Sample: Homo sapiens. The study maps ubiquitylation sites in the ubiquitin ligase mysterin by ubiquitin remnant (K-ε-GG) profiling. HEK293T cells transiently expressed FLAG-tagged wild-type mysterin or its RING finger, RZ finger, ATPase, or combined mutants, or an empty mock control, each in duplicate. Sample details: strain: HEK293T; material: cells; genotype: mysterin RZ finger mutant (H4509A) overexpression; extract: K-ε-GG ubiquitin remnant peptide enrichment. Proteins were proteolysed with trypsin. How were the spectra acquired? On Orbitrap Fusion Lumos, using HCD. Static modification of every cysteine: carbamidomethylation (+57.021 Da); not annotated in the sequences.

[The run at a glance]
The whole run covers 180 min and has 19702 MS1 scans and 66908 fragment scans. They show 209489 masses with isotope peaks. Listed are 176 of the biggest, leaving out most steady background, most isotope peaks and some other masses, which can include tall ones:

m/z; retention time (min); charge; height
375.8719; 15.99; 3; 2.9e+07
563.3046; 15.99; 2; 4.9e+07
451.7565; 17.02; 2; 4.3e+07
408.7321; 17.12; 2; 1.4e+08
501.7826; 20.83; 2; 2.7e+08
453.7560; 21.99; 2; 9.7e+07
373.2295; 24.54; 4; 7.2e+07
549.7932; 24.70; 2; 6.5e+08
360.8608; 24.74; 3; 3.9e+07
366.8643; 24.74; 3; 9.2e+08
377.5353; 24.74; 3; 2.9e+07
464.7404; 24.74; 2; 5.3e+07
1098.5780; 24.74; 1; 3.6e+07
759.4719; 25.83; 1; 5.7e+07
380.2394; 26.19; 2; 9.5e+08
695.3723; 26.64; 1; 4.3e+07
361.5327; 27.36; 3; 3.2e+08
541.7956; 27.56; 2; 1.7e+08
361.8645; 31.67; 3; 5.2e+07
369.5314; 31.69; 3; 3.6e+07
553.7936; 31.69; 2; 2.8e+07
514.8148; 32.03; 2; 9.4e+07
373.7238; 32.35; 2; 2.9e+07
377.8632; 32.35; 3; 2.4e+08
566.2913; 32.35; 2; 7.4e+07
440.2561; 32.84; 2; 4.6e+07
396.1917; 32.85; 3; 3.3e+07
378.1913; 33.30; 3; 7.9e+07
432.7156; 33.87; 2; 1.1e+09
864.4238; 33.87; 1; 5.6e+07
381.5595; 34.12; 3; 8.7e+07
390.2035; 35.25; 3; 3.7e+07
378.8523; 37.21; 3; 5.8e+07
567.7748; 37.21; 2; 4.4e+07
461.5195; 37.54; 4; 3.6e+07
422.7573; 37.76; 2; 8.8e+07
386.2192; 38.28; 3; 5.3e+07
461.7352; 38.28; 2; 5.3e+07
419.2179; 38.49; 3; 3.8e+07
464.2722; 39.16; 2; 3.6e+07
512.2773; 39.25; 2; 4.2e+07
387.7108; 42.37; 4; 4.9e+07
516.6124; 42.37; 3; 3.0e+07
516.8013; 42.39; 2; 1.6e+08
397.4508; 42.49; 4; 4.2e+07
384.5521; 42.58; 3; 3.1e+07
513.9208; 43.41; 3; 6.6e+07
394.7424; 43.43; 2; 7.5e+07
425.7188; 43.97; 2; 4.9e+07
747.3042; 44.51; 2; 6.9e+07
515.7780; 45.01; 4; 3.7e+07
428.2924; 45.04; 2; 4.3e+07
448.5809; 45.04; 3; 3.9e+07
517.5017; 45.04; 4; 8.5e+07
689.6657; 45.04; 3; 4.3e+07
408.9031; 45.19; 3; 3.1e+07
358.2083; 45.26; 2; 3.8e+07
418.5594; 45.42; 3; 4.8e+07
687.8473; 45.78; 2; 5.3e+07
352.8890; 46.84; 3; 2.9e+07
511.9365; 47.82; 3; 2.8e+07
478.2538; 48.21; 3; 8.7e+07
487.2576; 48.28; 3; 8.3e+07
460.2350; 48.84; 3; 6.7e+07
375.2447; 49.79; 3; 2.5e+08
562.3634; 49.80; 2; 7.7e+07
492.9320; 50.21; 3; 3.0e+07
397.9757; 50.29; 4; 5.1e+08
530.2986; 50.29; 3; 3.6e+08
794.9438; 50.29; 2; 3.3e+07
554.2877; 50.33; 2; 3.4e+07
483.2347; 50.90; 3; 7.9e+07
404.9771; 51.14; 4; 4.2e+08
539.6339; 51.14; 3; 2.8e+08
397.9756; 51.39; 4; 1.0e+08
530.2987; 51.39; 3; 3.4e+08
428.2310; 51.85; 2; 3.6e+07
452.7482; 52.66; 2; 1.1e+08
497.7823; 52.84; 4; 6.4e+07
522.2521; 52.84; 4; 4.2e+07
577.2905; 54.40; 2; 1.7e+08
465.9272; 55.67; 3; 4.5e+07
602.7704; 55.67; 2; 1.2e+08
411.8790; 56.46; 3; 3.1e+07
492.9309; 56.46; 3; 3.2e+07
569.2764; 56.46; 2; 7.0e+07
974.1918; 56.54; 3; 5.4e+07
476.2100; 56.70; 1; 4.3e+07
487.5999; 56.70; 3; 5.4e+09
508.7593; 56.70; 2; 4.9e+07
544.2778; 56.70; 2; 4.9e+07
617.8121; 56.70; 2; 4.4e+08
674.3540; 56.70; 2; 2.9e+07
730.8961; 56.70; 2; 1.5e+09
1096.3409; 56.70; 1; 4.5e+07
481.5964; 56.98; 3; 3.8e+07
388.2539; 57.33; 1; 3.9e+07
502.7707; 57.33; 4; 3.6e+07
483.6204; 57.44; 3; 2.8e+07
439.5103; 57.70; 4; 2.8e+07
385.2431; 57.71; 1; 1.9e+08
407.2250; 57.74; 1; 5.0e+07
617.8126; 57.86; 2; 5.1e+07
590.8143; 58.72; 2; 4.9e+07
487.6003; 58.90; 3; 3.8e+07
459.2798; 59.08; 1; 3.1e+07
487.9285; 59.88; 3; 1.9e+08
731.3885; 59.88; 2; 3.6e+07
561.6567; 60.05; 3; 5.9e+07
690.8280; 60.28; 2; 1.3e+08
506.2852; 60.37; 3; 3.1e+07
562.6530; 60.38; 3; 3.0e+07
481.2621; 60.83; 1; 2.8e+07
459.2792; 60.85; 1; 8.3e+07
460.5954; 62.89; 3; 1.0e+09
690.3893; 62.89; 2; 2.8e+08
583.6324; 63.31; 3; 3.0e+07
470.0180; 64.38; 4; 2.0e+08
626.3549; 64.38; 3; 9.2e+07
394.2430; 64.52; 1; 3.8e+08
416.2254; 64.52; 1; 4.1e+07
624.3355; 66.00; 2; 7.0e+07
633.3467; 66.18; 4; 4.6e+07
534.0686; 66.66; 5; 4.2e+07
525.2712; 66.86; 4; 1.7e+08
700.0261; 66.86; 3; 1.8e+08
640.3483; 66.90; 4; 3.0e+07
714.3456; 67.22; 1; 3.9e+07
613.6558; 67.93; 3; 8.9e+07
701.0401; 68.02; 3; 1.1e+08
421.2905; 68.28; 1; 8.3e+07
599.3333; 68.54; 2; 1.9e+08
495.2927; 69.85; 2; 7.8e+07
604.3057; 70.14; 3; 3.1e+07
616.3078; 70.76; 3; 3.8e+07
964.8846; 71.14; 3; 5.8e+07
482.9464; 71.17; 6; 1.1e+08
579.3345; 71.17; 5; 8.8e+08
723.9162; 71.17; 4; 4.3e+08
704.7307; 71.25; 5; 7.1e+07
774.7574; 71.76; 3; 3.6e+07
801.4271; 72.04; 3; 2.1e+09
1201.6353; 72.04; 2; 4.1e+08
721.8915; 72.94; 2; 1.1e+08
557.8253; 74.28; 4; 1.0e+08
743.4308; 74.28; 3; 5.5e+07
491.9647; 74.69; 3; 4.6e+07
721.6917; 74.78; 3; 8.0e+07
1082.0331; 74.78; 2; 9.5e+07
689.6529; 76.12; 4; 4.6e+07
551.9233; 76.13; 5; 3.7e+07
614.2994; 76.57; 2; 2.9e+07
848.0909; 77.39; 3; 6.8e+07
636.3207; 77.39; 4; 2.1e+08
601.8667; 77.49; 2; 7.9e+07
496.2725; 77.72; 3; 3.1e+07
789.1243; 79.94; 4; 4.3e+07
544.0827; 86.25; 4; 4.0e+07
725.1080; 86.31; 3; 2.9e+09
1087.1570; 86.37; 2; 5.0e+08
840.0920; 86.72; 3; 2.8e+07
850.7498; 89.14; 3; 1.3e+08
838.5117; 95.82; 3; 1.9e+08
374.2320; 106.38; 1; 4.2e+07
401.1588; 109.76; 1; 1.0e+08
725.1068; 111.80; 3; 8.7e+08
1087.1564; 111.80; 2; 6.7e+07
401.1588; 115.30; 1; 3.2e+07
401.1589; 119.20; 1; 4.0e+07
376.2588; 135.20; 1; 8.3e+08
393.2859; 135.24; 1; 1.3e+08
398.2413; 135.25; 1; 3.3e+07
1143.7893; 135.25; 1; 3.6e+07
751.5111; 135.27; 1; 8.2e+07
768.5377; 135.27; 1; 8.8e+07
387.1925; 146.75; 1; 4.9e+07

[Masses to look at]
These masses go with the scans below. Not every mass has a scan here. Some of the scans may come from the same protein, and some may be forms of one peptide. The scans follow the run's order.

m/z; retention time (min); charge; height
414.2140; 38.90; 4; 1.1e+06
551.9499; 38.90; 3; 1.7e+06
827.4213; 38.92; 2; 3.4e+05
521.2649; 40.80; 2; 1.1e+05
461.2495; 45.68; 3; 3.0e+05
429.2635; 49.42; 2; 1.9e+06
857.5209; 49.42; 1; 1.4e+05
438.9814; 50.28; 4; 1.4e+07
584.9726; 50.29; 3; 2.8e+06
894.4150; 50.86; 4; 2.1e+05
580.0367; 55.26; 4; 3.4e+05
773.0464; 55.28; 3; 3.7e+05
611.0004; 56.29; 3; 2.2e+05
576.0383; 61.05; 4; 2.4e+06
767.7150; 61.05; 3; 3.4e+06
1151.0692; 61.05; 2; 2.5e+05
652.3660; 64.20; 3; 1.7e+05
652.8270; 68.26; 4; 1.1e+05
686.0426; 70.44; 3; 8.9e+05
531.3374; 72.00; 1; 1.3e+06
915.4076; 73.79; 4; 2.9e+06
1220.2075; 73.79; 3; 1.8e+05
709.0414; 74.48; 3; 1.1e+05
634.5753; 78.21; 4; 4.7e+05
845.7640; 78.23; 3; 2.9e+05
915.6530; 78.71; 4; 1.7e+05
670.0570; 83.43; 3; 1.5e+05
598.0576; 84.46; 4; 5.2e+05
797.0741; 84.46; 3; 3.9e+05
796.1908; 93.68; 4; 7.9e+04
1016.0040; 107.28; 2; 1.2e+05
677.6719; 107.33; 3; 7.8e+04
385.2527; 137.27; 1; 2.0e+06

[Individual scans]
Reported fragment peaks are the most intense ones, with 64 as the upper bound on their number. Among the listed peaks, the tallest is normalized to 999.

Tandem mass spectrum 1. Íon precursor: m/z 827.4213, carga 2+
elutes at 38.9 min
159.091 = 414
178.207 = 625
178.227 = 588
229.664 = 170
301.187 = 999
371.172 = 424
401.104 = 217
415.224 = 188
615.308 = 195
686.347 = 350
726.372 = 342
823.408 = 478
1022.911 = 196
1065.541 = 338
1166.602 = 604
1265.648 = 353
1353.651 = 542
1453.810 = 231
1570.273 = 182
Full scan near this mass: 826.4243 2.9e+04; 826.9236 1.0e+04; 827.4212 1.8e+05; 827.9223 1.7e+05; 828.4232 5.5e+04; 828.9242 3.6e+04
Best hit: TTWVTK[GG]HAAENPGK
Assignment confidence: 99%
Other contenders: -
Source protein: Heterogeneous nuclear ribonucleoprotein U (HNRNPU, Q00839)
Fragment ions:
  301.187 y3
  1166.602 y10
  1353.651 b11
  823.408 y8
  371.172 b3-18
  159.091 immonium W
  1265.648 y11
  686.347 y7
  726.372 y12(2+)
  1065.541 y9
  615.308 y6
  415.224 y4

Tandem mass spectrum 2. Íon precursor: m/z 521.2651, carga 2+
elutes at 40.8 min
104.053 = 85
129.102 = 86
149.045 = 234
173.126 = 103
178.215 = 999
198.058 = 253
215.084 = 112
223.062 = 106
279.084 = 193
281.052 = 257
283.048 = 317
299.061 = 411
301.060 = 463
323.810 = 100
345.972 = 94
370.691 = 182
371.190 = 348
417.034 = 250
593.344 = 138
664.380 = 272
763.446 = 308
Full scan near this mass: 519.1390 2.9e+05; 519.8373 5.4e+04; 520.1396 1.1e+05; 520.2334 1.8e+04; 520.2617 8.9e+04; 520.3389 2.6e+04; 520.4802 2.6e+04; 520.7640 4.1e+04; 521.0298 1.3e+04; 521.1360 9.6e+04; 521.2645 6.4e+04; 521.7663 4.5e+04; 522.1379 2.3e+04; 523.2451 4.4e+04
Best hit: M[Oxidation]MVAGFK[GG]K
Assignment confidence: 50%
Other contenders: MM[Oxidation]VAGFK[GG]K [40%]
The fragments leave the site open.
Source protein: Heterogeneous nuclear ribonucleoprotein U (HNRNPU, Q00839)
Fragment ions for the leading candidate:
  763.446 y6
  664.380 y5
  279.084 b2
  593.344 y4
  215.084 b2-64
  129.102 y1-18
  104.053 immonium M

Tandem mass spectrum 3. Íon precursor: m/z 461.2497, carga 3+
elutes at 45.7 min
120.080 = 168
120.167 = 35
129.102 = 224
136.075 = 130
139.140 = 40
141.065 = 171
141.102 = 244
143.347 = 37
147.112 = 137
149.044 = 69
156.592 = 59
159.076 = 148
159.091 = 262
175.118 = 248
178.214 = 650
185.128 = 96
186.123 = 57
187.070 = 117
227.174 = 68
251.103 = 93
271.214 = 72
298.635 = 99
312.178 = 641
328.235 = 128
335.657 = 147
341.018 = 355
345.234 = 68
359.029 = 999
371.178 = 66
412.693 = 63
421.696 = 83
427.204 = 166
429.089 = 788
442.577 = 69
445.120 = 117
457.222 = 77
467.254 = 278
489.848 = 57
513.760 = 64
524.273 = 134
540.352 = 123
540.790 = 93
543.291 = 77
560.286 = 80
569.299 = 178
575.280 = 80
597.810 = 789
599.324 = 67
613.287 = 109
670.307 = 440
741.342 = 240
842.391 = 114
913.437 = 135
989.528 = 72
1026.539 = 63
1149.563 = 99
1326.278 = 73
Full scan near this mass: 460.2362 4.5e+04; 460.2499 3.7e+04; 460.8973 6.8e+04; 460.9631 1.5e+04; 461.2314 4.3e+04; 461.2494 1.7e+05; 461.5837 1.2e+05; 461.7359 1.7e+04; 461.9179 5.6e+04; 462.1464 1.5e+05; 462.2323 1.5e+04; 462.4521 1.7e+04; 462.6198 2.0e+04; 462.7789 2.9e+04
Best hit: K[GG]ILATAGWDHR
Assignment confidence: 99%
Other contenders: -
Source protein: Guanine nucleotide-binding protein subunit beta-like protein 1 (GNB1L, Q9BYB4)
Fragment ions:
  312.178 y2
  670.307 y5
  159.091 immonium W
  175.118 y1
  741.342 y6
  427.204 y3
  335.657 y5(2+)
  913.437 y8
  328.235 a2
  540.352 b4
  842.391 y7
  613.287 y4
  298.635 y4-17(2+)
  421.696 y7(2+)
  457.222 y8(2+)
  371.178 y6(2+)
  513.760 y9(2+)
  412.693 y7-18(2+)
  156.592 y2(2+)

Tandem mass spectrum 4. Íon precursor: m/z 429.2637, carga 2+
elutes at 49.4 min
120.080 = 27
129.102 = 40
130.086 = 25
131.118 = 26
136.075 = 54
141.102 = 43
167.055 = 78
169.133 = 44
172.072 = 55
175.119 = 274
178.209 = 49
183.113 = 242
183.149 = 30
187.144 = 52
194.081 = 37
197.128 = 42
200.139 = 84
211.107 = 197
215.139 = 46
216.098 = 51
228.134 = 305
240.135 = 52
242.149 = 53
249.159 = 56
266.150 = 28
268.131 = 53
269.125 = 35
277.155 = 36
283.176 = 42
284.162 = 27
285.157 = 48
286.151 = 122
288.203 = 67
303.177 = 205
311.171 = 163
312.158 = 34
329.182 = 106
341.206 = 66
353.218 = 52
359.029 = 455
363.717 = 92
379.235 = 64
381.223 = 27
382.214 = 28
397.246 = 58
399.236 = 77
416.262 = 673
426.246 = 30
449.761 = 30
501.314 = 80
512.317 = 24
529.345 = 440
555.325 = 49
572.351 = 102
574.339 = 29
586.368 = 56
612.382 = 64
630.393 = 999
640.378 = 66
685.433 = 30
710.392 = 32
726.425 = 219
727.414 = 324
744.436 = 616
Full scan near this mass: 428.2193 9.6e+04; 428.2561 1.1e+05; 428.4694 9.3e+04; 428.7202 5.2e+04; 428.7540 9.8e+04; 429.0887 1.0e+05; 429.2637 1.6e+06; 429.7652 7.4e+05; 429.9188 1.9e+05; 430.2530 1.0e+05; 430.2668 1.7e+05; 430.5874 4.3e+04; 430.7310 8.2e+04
Best hit: LNTLLQR
Assignment confidence: 95%
Other contenders: -
Source protein: Heterogeneous nuclear ribonucleoprotein U (HNRNPU, Q00839) (or a close relative)
Fragment ions:
  630.393 y5
  416.262 y3
  744.436 y6
  529.345 y4
  727.414 y6-17
  228.134 b2
  175.119 y1
  726.425 y6-18
  303.177 y2
  211.107 b2-17
  311.171 b3-18
  286.151 y2-17
  329.182 b3
  363.717 y6-18(2+)
  200.139 a2
  399.236 y3-17
  612.382 y5-18
  242.149 int. LQ
  187.144 int. TL-28
  216.098 int. NT
  215.139 int. TL
  197.128 int. TL-18
  312.158 b3-17
  512.317 y4-17
Further peaks fit a co-eluting peptide: GNLANVIR, 2+, precursor 428.75. Ions: b2 172.072, b3 285.157, y2 288.203, y4 501.314, y5 572.351, y6 685.433

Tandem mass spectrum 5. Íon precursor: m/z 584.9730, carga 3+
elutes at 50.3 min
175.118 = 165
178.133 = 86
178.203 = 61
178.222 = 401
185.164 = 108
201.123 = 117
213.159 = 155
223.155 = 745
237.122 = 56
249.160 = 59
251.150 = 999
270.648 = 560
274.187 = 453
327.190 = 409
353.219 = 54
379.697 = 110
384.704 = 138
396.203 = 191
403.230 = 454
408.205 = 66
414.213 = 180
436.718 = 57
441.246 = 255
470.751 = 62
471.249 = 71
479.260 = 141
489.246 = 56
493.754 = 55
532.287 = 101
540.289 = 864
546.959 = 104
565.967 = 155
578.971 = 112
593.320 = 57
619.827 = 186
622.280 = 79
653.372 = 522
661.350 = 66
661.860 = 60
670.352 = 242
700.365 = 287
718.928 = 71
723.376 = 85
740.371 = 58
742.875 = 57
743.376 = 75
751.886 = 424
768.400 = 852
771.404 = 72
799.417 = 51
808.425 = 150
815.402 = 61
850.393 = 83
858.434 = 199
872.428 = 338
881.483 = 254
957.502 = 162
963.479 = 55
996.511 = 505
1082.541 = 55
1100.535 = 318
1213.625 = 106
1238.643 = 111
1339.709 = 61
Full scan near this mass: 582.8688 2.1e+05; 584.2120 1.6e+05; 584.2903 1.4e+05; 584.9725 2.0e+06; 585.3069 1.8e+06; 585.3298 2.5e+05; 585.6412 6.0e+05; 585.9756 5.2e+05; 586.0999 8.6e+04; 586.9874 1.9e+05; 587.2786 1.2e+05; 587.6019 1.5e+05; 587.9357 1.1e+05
Best hit: HLYTK[GG]DIDIHEVR
Assignment confidence: 99%
Other contenders: -
Source protein: Heterogeneous nuclear ribonucleoprotein U (HNRNPU, Q00839)
Fragment ions:
  251.150 b2
  540.289 y4
  768.400 y6
  223.155 a2
  270.648 y4(2+)
  653.372 y5
  996.511 y8
  403.230 y3
  274.187 y2
  751.886 y11(2+)
  327.190 y5(2+)
  872.428 b6
  1100.535 b8
  441.246 y7(2+)
  881.483 y7
  670.352 y10(2+)
  396.203 b3-18
  619.827 y9(2+)
  414.213 b3
  175.118 y1
  808.425 y12(2+)
  479.260 int. IDIH
  384.704 y6(2+)
  578.971 precursor-18(3+)
  1238.643 y9
  1213.625 b9
  622.280 int. YTK[GG]D
  743.376 y11-17(2+)
  661.350 y10-18(2+)
  740.371 b11(2+)
  436.718 b6(2+)
  742.875 y11-18(2+)
  799.417 y12-18(2+)

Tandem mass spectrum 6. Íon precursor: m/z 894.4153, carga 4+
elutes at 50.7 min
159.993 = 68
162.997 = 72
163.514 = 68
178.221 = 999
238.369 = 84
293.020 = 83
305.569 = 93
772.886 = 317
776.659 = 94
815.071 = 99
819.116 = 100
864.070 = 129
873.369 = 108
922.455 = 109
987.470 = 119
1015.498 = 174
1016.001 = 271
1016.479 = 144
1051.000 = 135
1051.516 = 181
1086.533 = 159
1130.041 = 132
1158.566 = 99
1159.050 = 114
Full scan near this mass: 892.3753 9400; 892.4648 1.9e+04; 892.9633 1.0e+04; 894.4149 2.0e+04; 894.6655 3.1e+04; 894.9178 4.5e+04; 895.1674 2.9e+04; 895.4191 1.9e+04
Best hit: EPTSSEQGGLEGSGSAAGEGK[GG]PALSEEERQEQTK
Assignment confidence: 60%
Other contenders: anything else [40%]
Source protein: UBX domain-containing protein 1 (UBXN1, Q04323), if the peptide is right
Fragment ions:
  772.886 y13(2+)
  1016.001 y17(2+) isotope
  1015.498 y17(2+)
  1086.533 y19(2+)
  1051.000 y18(2+)
  1130.041 y20(2+)
  922.455 y15(2+)
  873.369 b9
  1158.566 y21(2+)

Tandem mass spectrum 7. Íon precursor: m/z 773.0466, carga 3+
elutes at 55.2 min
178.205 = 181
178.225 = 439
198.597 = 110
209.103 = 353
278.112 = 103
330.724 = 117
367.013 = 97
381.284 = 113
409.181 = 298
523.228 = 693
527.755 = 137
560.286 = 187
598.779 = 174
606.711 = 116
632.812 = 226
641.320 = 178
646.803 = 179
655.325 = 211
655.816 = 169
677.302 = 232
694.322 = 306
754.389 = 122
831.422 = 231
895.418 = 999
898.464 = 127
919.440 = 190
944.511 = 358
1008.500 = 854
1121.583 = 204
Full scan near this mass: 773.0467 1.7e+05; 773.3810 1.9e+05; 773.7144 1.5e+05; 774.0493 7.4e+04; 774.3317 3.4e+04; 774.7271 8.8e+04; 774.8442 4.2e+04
Best hit: HAAENPGK[GG]YNILGTNTIM[Oxidation]DK
Assignment confidence: 90%
Other contenders: -
Source protein: Heterogeneous nuclear ribonucleoprotein U (HNRNPU, Q00839)
Fragment ions:
  895.418 y8
  1008.500 y9
  523.228 b5
  944.511 y9-64
  209.103 b2
  409.181 b4
  677.302 b7
  831.422 y8-64
  655.325 b11(2+)
  1121.583 y10
  919.440 b8
  560.286 int. PGK[GG]Y
  646.803 b11-17(2+)
  598.779 b10(2+)
  278.112 int. YN

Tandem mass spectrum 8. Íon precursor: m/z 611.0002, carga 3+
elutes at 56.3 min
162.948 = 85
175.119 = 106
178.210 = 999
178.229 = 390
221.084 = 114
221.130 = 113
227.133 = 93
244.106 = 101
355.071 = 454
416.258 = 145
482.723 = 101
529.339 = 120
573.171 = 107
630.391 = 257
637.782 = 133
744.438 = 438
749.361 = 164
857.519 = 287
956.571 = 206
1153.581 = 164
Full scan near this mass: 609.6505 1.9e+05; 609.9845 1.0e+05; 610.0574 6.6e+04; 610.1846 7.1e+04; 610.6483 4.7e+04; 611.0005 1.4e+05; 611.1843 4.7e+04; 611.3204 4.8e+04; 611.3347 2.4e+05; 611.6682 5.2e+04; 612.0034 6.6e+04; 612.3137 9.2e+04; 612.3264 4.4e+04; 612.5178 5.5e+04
Compared with scan 4, the neutral mass is about 973.47 Da heavier. Shared peaks include scan 4's y1, y3, y4, y5 and y6.
Best hit: KQMADTGK[GG]LNTLLQR
Assignment confidence: 60%
Other contenders: K[GG]QMADTGKLNTLLQR [30%]
The fragments leave the site open.
Source protein: Heterogeneous nuclear ribonucleoprotein U (HNRNPU, Q00839)
Fragment ions for the leading candidate:
  744.438 y6
  857.519 y7
  630.391 y5
  416.258 y3
  529.339 y4
  175.119 y1

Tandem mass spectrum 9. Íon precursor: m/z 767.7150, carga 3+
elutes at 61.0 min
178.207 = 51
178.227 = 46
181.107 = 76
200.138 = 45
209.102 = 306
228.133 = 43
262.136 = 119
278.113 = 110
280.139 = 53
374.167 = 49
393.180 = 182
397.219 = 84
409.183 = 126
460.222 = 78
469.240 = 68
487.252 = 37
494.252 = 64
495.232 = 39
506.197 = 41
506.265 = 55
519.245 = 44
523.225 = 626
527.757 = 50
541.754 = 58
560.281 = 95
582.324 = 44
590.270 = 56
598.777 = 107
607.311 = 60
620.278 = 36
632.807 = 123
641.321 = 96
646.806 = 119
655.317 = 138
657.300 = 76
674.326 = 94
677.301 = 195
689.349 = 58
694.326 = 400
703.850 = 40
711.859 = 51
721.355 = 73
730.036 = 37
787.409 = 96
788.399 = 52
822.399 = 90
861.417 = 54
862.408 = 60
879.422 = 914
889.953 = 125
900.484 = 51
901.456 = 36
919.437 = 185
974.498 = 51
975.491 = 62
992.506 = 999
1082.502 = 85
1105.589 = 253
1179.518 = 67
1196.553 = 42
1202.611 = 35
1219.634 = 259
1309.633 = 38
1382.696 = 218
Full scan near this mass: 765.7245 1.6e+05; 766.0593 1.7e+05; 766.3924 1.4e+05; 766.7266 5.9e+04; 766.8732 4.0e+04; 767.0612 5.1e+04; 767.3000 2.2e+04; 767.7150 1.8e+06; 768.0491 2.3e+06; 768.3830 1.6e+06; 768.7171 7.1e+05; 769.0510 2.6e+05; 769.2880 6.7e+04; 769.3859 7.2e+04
Compared with scan 7, this peptide measures about 15.99 Da lighter. The peaks in common include scan 7's b2, b4, b5, b7, b8, b10(2+) and b11(2+). Shifted by that mass: scan 7's y8 to 879.422, y9 to 992.506, y10 to 1105.589.
Best hit: HAAENPGK[GG]YNILGTNTIMDK
Assignment confidence: 99%
Other contenders: -
Source protein: Heterogeneous nuclear ribonucleoprotein U (HNRNPU, Q00839)
Fragment ions:
  992.506 y9
  879.422 y8
  523.225 b5
  209.102 b2
  1219.634 y11
  1105.589 y10
  1382.696 y12
  677.301 b7
  919.437 b8
  393.180 y3
  655.317 b11(2+)
  409.183 b4
  889.953 y15(2+)
  646.806 b11-17(2+)
  278.113 int. YN
  598.777 b10(2+)
  787.409 int. PGK[GG]YNI
  560.281 int. PGK[GG]Y
  674.326 int. PGK[GG]YN
  822.399 y7
  1082.502 b9
  397.219 int. PGK[GG]
  460.222 b8(2+)
  181.107 a2
  721.355 y6
  1179.518 b10-17
  607.311 y5
  541.754 b9(2+)
  506.265 y4
  861.417 y8-18
  280.139 b3
  974.498 y9-18
  711.859 b12(2+)
  374.167 int. GTNT
  200.138 int. NI-28
  228.133 int. NI
  1196.553 b10
  506.197 b5-17
  495.232 a5
  1309.633 b11
  620.278 b6
  1202.611 y11-17

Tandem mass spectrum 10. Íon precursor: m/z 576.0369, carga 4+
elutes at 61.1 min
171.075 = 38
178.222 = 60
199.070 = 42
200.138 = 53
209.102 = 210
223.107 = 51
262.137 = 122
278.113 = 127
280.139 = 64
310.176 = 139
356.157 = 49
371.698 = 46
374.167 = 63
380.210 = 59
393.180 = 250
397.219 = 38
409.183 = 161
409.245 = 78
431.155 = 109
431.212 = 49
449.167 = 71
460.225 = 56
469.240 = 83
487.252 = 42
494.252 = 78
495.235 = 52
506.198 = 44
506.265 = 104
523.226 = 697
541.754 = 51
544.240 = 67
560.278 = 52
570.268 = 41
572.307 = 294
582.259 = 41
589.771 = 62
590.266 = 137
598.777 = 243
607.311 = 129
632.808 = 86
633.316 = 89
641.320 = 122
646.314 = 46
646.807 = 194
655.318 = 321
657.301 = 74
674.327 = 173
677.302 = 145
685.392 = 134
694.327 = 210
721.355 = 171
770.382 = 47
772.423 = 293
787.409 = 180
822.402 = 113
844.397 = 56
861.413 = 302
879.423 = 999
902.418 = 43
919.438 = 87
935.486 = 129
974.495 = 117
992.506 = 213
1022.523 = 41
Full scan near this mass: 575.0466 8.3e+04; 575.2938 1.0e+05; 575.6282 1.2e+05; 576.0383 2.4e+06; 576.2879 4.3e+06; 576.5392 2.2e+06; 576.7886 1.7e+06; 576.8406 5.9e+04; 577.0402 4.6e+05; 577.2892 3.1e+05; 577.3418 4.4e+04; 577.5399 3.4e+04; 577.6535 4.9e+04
The same neutral mass as scan 9, at another charge and at about the same time. The peaks in common include scan 9's b11(2+), y3, y4, y5, y6, y7, y8 and y9.
Best hit: HAAENPGK[GG]YNILGTNTIMDK
Assignment confidence: 99%
Other contenders: -
Source protein: Heterogeneous nuclear ribonucleoprotein U (HNRNPU, Q00839)
Fragment ions:
  879.423 y8
  523.226 b5
  655.318 b11(2+)
  861.413 y8-18
  393.180 y3
  598.777 b10(2+)
  992.506 y9
  209.102 b2
  646.807 b11-17(2+)
  787.409 int. PGK[GG]YNI
  674.327 int. PGK[GG]YN
  721.355 y6
  409.183 b4
  677.302 b7
  590.266 b10-17(2+)
  607.311 y5
  278.113 int. YN
  262.137 y2
  974.495 y9-18
  822.402 y7
  506.265 y4
  919.438 b8
  280.139 b3
  374.167 int. GTNT
  589.771 b10-18(2+)
  460.225 b8(2+)
  541.754 b9(2+)
  431.212 y8-18(2+)
  646.314 b11-18(2+)
  506.198 b5-17
  902.418 b8-17
  397.219 int. PGK[GG]
Further peaks fit a co-eluting peptide: ESYSIYVYK, 2+, precursor 576.29. Ions: y2 310.176, y3 409.245, y4 572.307, y5 685.392, y6 772.423, y7 935.486, y8 1022.523

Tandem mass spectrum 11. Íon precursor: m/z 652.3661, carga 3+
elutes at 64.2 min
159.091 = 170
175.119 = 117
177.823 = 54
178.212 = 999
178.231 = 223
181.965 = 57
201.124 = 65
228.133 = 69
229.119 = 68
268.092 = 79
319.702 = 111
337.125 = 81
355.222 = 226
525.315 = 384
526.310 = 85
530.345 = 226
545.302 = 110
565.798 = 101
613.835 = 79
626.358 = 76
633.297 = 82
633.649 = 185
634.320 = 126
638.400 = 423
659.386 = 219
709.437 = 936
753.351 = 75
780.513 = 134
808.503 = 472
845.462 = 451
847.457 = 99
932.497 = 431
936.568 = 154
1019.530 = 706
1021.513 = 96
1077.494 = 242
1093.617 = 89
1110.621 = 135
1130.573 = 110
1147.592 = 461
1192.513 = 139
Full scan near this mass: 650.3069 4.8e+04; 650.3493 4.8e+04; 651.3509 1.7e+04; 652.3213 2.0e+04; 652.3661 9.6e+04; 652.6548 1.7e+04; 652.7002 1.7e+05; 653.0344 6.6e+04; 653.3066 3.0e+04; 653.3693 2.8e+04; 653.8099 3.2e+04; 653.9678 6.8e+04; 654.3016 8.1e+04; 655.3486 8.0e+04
Best hit: RGPTLIAVQSSWELK[GG]R
Assignment confidence: 99%
Other contenders: -
Source protein: DNA polymerase epsilon catalytic subunit A (POLE, Q07864)
Fragment ions:
  709.437 b7
  1019.530 y7
  808.503 b8
  1147.592 y8
  845.462 y5
  932.497 y6
  638.400 b6
  525.315 b5
  530.345 y3
  355.222 b7(2+)
  659.386 y4
  159.091 immonium W
  936.568 b9
  1110.621 b11
  780.513 a8
  175.119 y1
  319.702 b6(2+)
  228.133 int. VQ

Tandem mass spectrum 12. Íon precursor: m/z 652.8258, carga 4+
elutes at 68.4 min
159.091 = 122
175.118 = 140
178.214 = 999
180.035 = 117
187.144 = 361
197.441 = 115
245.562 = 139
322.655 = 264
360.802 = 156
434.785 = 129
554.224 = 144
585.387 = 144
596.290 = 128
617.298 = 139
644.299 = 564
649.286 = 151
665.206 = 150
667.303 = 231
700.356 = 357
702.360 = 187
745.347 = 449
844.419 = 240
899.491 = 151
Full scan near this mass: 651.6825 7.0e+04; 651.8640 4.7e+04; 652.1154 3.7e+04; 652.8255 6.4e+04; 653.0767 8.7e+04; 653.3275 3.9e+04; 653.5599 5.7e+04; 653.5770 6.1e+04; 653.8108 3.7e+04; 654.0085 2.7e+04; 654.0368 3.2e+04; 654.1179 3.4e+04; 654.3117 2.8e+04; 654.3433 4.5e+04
Best hit: ETHADLWPAK[GG]QYPLVTPNEER
Assignment confidence: 90%
Other contenders: -
Source protein: Coatomer subunit beta' (COPB2, P35606)
Fragment ions:
  644.299 y5
  745.347 y6
  322.655 y5(2+)
  844.419 y7
  667.303 b6
  702.360 int. PAK[GG]QY
  649.286 b6-18
  554.224 b5
  175.118 y1
  159.091 immonium W

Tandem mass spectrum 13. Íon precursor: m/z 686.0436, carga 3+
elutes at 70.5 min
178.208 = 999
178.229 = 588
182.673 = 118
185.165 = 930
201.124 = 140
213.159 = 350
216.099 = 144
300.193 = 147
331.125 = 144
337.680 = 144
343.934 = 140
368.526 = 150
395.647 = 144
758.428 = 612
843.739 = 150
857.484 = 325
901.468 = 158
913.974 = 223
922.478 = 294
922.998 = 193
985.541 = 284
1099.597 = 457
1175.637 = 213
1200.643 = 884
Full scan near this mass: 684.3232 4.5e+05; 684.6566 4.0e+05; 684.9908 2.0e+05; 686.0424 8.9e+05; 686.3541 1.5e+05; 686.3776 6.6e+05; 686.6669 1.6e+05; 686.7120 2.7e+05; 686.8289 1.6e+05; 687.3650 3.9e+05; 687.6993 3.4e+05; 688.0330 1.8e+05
Best hit: VLSLDTNITNQVNK[GG]LNR
Assignment confidence: 90%
Other contenders: -
Source protein: DNA polymerase epsilon catalytic subunit A (POLE, Q07864)
Fragment ions:
  185.165 a2
  1200.643 y9
  758.428 y5
  1099.597 y8
  213.159 b2
  857.484 y6
  922.478 y15(2+)
  985.541 y7
  913.974 y15-17(2+)
  300.193 b3
  331.125 int. DTN
  216.099 int. TN
  201.124 int. LS

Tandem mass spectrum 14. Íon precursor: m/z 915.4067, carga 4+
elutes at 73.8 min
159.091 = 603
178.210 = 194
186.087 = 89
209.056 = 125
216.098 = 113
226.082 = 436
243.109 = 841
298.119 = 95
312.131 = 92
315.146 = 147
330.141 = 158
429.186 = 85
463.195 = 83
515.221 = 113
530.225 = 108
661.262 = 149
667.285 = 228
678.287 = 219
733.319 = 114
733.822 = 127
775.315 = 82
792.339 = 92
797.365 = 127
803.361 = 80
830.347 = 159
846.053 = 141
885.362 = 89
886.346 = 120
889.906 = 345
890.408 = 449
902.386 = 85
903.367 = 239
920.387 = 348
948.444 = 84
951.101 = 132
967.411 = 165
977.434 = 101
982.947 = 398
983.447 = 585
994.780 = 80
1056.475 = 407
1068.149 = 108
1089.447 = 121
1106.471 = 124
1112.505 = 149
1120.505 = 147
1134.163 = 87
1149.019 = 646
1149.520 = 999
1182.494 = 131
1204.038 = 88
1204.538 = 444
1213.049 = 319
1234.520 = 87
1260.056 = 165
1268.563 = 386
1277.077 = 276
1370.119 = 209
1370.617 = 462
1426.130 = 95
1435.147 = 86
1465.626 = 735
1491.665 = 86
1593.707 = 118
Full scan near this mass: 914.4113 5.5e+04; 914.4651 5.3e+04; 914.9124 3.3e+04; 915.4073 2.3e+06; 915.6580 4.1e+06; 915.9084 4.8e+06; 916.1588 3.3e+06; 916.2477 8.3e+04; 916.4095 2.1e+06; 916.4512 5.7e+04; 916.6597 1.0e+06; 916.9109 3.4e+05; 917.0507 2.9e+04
Best hit: NQSQGYNQWQQGQFWGQKPWSQHYHQGYY
Assignment confidence: 99%
Other contenders: -
Source protein: Heterogeneous nuclear ribonucleoprotein U (HNRNPU, Q00839)
Fragment ions:
  1149.520 y18(2+) isotope
  243.109 b2
  1465.626 y11
  1149.019 y18(2+)
  159.091 immonium W
  983.447 y15(2+) isotope
  1370.617 y21(2+) isotope
  890.408 y14(2+) isotope
  1204.538 y19-17(2+)
  226.082 b2-17
  1056.475 y16(2+)
  982.947 y15(2+)
  1268.563 y20-17(2+)
  920.387 b8
  889.906 y14(2+)
  1213.049 y19(2+)
  1277.077 y20(2+)
  903.367 b8-17
  667.285 y5
  678.287 b6
  1370.119 y21(2+)
  967.411 y7
  830.347 y6
  330.141 b3
  661.262 b6-17
  1120.505 y17(2+)
  315.146 int. QW
  1182.494 y9
  797.365 y12(2+)
  733.822 y11(2+) isotope
  1106.471 b9
  1089.447 b9-17
  733.319 y11(2+)
  515.221 b5
  216.098 int. QS
  530.225 y4
  312.131 b3-18
  186.087 int. QG
  1204.038 y19-18(2+)
  1234.520 b10
  429.186 int. NQW
  463.195 int. QGYN

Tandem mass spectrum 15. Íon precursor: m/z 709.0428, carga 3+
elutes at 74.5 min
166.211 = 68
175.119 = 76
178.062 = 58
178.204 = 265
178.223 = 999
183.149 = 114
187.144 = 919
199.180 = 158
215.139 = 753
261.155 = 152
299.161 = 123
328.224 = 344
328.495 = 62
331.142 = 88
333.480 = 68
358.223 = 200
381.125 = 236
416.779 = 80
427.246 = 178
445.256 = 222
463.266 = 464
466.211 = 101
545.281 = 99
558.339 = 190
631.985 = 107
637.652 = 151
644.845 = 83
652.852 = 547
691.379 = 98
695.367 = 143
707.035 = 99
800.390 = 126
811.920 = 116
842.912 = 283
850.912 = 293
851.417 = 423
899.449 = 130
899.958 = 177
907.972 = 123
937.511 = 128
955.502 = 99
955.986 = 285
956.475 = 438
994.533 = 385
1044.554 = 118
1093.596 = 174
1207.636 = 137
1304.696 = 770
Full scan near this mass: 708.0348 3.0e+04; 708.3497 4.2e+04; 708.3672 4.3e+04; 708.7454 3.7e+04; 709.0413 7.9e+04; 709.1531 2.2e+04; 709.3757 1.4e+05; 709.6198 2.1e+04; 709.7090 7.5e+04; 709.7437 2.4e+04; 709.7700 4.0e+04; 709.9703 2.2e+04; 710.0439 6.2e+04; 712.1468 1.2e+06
Best hit: TLLLCGYPNVGK[GG]SSFINK
Assignment confidence: 98%
Other contenders: -
Source protein: GTP-binding protein 4 (GTPBP4, Q9BZE4)
Fragment ions:
  187.144 a2
  1304.696 y11
  215.139 b2
  652.852 y11(2+)
  994.533 y8
  328.224 b3
  955.986 y16(2+)
  842.912 y14(2+)
  381.125 int. CGY
  899.958 y15(2+) isotope
  1093.596 y9
  261.155 y2
  695.367 y6
  1207.636 y10
  899.449 y15(2+)
  937.511 y7
  331.142 int. LCG

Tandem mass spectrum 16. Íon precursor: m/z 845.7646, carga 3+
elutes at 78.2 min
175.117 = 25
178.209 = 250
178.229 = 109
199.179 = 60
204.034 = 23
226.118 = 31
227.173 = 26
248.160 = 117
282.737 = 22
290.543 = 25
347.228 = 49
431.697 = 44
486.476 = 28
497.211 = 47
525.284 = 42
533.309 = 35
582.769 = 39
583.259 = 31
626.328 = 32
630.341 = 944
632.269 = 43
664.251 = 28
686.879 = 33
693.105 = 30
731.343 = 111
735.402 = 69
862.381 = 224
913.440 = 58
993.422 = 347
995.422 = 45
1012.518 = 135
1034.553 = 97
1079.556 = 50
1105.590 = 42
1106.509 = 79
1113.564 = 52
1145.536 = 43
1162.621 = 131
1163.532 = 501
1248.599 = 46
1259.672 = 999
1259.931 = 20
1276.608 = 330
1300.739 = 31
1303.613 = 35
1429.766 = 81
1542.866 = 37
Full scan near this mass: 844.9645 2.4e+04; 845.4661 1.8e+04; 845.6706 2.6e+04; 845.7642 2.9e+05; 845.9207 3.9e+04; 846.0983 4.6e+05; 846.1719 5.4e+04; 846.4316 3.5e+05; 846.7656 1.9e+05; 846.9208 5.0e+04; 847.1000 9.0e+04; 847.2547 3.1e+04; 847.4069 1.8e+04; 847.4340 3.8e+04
Best hit: KDCEVVMMIGLPGAGK[GG]TTWVTK
Assignment confidence: 99%
Other contenders: -
Source protein: Heterogeneous nuclear ribonucleoprotein U (HNRNPU, Q00839)
Fragment ions:
  1259.672 y11
  630.341 y11(2+)
  1163.532 b10
  993.422 b8
  1276.608 b11
  862.381 b7
  1162.621 y10
  248.160 y2
  731.343 b6
  1034.553 y8
  1429.766 y13
  1106.509 b9
  735.402 y6
  347.228 y3
  497.211 b8(2+)
  431.697 b7(2+)
  632.269 b5
  1145.536 b10-18
  1105.590 y9
  1542.866 y14
  533.309 y4
  686.879 y12(2+)
  626.328 int. PGAGK[GG]T
  226.118 b2-18

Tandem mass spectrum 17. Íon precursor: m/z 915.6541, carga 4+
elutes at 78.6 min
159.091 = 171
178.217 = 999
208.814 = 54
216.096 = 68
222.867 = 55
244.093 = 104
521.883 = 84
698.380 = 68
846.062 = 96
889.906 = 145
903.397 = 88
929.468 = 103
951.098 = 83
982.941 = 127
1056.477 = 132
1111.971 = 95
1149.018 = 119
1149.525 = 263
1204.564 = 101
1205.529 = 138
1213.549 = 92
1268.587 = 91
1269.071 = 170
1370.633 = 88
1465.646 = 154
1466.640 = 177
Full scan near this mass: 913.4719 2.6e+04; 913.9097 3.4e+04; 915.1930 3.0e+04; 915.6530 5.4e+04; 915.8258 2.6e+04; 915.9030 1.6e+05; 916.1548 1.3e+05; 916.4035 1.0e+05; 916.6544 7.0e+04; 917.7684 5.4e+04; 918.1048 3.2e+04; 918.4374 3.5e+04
Best hit: N[Deamidated]QSQGYNQWQQGQFWGQKPWSQHYHQGYY
Assignment confidence: 25%
Other contenders: NQSQGYNQWQQGQ[Deamidated]FWGQKPWSQHYHQGYY [15%]; NQSQGYNQWQQ[Deamidated]GQFWGQKPWSQHYHQGYY [5%]; NQ[Deamidated]SQGYNQWQQGQFWGQKPWSQHYHQGYY [5%]; anything else [50%]
The fragments leave the site open.
Source protein: Heterogeneous nuclear ribonucleoprotein U (HNRNPU, Q00839), if the peptide is right
Fragment ions for the leading candidate:
  1149.525 y18(2+) isotope
  159.091 immonium W
  889.906 y14(2+)
  1056.477 y16(2+)
  982.941 y15(2+)
  1149.018 y18(2+)
  244.093 b2
  216.096 a2

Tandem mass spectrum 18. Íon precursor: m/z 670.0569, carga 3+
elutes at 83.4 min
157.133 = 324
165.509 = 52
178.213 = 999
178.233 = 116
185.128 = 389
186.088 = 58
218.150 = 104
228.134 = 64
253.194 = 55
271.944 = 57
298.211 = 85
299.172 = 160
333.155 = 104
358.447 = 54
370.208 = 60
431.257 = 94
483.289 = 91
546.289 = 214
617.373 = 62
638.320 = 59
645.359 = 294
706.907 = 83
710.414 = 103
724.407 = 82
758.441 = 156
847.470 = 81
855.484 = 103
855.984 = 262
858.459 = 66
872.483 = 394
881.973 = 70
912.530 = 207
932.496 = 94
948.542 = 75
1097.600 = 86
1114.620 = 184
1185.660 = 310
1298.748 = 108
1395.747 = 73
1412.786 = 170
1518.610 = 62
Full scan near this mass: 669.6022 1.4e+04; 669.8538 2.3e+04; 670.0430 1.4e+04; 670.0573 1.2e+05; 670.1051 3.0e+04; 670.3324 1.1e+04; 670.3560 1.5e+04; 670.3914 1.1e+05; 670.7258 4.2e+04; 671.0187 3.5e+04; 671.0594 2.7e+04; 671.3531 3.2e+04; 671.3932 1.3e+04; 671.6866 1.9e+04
Best hit: LALGQINIAK[GG]NLVDNVAK
Assignment confidence: 99%
Other contenders: -
Source protein: GTP-binding protein 4 (GTPBP4, Q9BZE4)
Fragment ions:
  872.483 y8
  185.128 b2
  157.133 a2
  1185.660 y10
  645.359 y6
  855.984 y15(2+)
  546.289 y5
  912.530 y16(2+)
  1114.620 y9
  1412.786 y12
  299.172 int. LGQ
  758.441 y7
  1298.748 y11
  218.150 y2
  710.414 b7
  431.257 y4
  483.289 b5
  1097.600 y9-17
  298.211 b3
  706.907 y12(2+)
  847.470 y15-17(2+)
  1395.747 y12-17
  228.134 int. IN
  370.208 int. ALGQ
  186.088 int. GQ

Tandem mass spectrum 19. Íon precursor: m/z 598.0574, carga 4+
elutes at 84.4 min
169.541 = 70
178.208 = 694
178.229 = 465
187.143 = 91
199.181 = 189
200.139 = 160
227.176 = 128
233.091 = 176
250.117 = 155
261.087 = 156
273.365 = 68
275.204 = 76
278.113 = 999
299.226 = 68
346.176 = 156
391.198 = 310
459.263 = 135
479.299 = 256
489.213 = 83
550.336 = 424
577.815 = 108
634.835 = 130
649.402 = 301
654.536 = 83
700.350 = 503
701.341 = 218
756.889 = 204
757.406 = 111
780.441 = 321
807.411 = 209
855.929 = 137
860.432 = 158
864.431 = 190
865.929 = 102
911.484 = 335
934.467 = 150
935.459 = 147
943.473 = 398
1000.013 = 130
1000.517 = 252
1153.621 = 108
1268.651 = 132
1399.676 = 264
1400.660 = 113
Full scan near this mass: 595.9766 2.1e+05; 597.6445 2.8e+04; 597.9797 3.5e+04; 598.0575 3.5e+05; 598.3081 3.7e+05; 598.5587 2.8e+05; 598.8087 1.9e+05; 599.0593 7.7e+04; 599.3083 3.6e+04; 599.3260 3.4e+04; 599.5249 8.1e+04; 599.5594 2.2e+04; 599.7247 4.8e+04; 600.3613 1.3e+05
Best hit: YNILGTNTIMDK[GG]MMVAGFKK
Assignment confidence: 99%
Other contenders: -
Source protein: Heterogeneous nuclear ribonucleoprotein U (HNRNPU, Q00839)
Fragment ions:
  278.113 b2
  700.350 y11(2+)
  550.336 y5
  943.473 y16(2+)
  911.484 y8
  780.441 y7
  391.198 b3
  649.402 y6
  1399.676 y11
  479.299 y4
  1000.517 y17(2+) isotope
  807.411 y13(2+)
  756.889 y12(2+)
  864.431 y14(2+)
  199.181 int. IL-28
  261.087 b2-17
  250.117 a2
  934.467 y16-18(2+)
  855.929 y14-17(2+)
  1268.651 y10
  1000.013 y17(2+)
  634.835 y10(2+)
  227.176 int. IL
  1153.621 y9
  489.213 int. MDK[GG]
  275.204 y2

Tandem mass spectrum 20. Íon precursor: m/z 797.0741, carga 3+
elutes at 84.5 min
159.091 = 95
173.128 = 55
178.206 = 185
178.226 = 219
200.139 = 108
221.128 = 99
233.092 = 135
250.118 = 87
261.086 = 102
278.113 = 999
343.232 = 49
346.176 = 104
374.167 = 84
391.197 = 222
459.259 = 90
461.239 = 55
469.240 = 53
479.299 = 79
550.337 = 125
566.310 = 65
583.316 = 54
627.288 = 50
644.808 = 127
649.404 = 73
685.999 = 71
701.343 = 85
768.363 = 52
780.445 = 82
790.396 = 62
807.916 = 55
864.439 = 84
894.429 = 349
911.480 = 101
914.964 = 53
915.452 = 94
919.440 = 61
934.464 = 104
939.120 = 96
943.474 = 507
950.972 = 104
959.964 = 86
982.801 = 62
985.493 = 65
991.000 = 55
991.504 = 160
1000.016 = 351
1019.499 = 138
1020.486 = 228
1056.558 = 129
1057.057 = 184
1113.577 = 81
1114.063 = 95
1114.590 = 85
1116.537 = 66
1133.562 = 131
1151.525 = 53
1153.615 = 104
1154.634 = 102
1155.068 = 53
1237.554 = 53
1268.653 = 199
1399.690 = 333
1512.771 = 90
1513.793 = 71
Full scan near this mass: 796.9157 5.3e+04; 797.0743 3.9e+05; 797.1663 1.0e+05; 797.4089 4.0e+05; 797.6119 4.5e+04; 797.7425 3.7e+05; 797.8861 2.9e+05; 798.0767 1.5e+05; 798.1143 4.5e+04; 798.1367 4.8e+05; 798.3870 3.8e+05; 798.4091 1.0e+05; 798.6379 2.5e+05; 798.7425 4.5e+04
The same neutral mass as scan 19, in a different charge state and at about the same time. The peaks in common include scan 19's y7, y8, y9, y10, y11, y14(2+), y16(2+) and y17(2+).
Best hit: YNILGTNTIMDK[GG]MMVAGFKK
Assignment confidence: 99%
Other contenders: -
Source protein: Heterogeneous nuclear ribonucleoprotein U (HNRNPU, Q00839)
Fragment ions:
  278.113 b2
  943.474 y16(2+)
  1000.016 y17(2+)
  1399.690 y11
  391.197 b3
  1268.653 y10
  1057.057 y18(2+) isotope
  991.504 y17-17(2+)
  1056.558 y18(2+)
  550.337 y5
  934.464 y16-18(2+)
  1153.615 y9
  261.086 b2-17
  911.480 y8
  1512.771 y12
  250.118 a2
  374.167 int. GTNT
  864.439 y14(2+)
  780.445 y7
  1113.577 y19(2+)
  479.299 y4
  649.404 y6
  991.000 y17-18(2+)
  914.964 y15(2+)

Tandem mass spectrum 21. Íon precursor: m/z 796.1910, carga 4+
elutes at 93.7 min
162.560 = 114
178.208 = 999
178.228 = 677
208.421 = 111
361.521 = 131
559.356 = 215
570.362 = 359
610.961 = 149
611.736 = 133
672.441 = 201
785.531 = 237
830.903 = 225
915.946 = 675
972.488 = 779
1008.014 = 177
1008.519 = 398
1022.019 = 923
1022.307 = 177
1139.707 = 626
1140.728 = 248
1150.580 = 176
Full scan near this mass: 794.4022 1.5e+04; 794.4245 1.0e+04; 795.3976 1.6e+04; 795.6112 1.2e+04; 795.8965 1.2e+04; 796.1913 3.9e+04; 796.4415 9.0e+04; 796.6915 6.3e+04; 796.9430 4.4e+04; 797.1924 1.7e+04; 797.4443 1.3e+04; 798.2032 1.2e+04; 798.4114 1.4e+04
Best hit: RAFSEADMERPLQELGLVPSAVLIVAK[GG]K
Assignment confidence: 80%
Other contenders: RAFSEADMERPLQELGLVPSAVLIVAKK[GG] [10%]
The fragments leave the site open.
Source protein: UBX domain-containing protein 1 (UBXN1, Q04323)
Fragment ions for the leading candidate:
  1022.019 b18(2+)
  972.488 b17(2+)
  915.946 b16(2+)
  1139.707 y10
  570.362 y10(2+)
  785.531 y6
  830.903 b14(2+)
  559.356 y4
  672.441 y5
  610.961 b16(3+)

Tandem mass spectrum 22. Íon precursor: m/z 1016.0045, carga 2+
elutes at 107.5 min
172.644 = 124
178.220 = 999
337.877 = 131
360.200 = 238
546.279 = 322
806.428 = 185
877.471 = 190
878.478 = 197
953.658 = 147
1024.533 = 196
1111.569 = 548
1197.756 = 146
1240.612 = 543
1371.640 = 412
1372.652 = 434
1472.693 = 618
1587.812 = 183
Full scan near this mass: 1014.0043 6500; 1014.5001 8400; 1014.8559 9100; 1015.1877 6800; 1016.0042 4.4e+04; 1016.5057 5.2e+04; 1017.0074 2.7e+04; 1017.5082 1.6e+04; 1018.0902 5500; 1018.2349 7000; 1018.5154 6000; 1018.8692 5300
Best hit: LSASSLTMESFAFLWAGGR
Assignment confidence: 99%
Other contenders: -
Source protein: Heterogeneous nuclear ribonucleoprotein U (HNRNPU, Q00839)
Fragment ions:
  1472.693 y13
  1111.569 y10
  1240.612 y11
  1372.652 b13
  1371.640 y12
  546.279 y5
  360.200 y4
  878.478 y8 isotope
  1024.533 y9
  877.471 y8
  806.428 y7

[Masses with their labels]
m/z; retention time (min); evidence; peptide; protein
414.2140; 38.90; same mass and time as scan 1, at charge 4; TTWVTK[GG]HAAENPGK; HNRNPU
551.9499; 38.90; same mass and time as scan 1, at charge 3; TTWVTK[GG]HAAENPGK; HNRNPU
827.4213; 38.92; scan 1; TTWVTK[GG]HAAENPGK; HNRNPU
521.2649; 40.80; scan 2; M[Oxidation]MVAGFK[GG]K (site uncertain); HNRNPU
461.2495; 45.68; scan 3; K[GG]ILATAGWDHR; GNB1L
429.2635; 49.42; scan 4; LNTLLQR; HNRNPU (or a close relative)
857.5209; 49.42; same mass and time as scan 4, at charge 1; LNTLLQR; HNRNPU (or a close relative)
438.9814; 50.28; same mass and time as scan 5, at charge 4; HLYTK[GG]DIDIHEVR; HNRNPU
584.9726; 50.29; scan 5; HLYTK[GG]DIDIHEVR; HNRNPU
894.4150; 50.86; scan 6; EPTSSEQGGLEGSGSAAGEGK[GG]PALSEEERQEQTK (uncertain); UBXN1, if the peptide is right
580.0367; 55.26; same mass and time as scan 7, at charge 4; HAAENPGK[GG]YNILGTNTIM[Oxidation]DK; HNRNPU
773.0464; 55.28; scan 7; HAAENPGK[GG]YNILGTNTIM[Oxidation]DK; HNRNPU
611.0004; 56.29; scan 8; KQMADTGK[GG]LNTLLQR (site uncertain); HNRNPU
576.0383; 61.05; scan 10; HAAENPGK[GG]YNILGTNTIMDK; HNRNPU
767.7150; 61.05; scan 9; HAAENPGK[GG]YNILGTNTIMDK; HNRNPU
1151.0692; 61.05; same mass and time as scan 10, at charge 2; HAAENPGK[GG]YNILGTNTIMDK; HNRNPU
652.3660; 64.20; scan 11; RGPTLIAVQSSWELK[GG]R; POLE
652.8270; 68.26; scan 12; ETHADLWPAK[GG]QYPLVTPNEER; COPB2
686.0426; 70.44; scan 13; VLSLDTNITNQVNK[GG]LNR; POLE
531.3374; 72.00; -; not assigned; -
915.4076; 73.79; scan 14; NQSQGYNQWQQGQFWGQKPWSQHYHQGYY; HNRNPU
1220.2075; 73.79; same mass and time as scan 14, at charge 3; NQSQGYNQWQQGQFWGQKPWSQHYHQGYY; HNRNPU
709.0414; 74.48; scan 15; TLLLCGYPNVGK[GG]SSFINK; GTPBP4
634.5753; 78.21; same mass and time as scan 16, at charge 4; KDCEVVMMIGLPGAGK[GG]TTWVTK; HNRNPU
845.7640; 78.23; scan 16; KDCEVVMMIGLPGAGK[GG]TTWVTK; HNRNPU
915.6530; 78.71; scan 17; N[Deamidated]QSQGYNQWQQGQFWGQKPWSQHYHQGYY (only a guess); HNRNPU, if the peptide is right
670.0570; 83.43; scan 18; LALGQINIAK[GG]NLVDNVAK; GTPBP4
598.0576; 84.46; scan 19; YNILGTNTIMDK[GG]MMVAGFKK; HNRNPU
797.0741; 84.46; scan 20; YNILGTNTIMDK[GG]MMVAGFKK; HNRNPU
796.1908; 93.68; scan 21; RAFSEADMERPLQELGLVPSAVLIVAK[GG]K (site uncertain); UBXN1
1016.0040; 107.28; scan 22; LSASSLTMESFAFLWAGGR; HNRNPU
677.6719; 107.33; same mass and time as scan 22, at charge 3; LSASSLTMESFAFLWAGGR; HNRNPU
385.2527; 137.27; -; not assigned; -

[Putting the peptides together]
- Scans 1, 2, 4, 5, 7, 8, 9, 10, 14, 16, 19, 20 and 22: 10 peptides of Heterogeneous nuclear ribonucleoprotein U (HNRNPU, Q00839). These scans cover residues 306-324, 348-360, 495-558 and 797-825 of its 825 residues. 1 of the peptides could also come from a close relative. Scan 17 may belong here too.
- Scans 11 and 13: 2 peptides of DNA polymerase epsilon catalytic subunit A (POLE, Q07864). These scans cover residues 1580-1595 and 2111-2127 of its 2286 residues.
- Scans 15 and 18: 2 peptides of GTP-binding protein 4 (GTPBP4, Q9BZE4). These scans cover residues 94-111 and 170-187 of its 634 residues.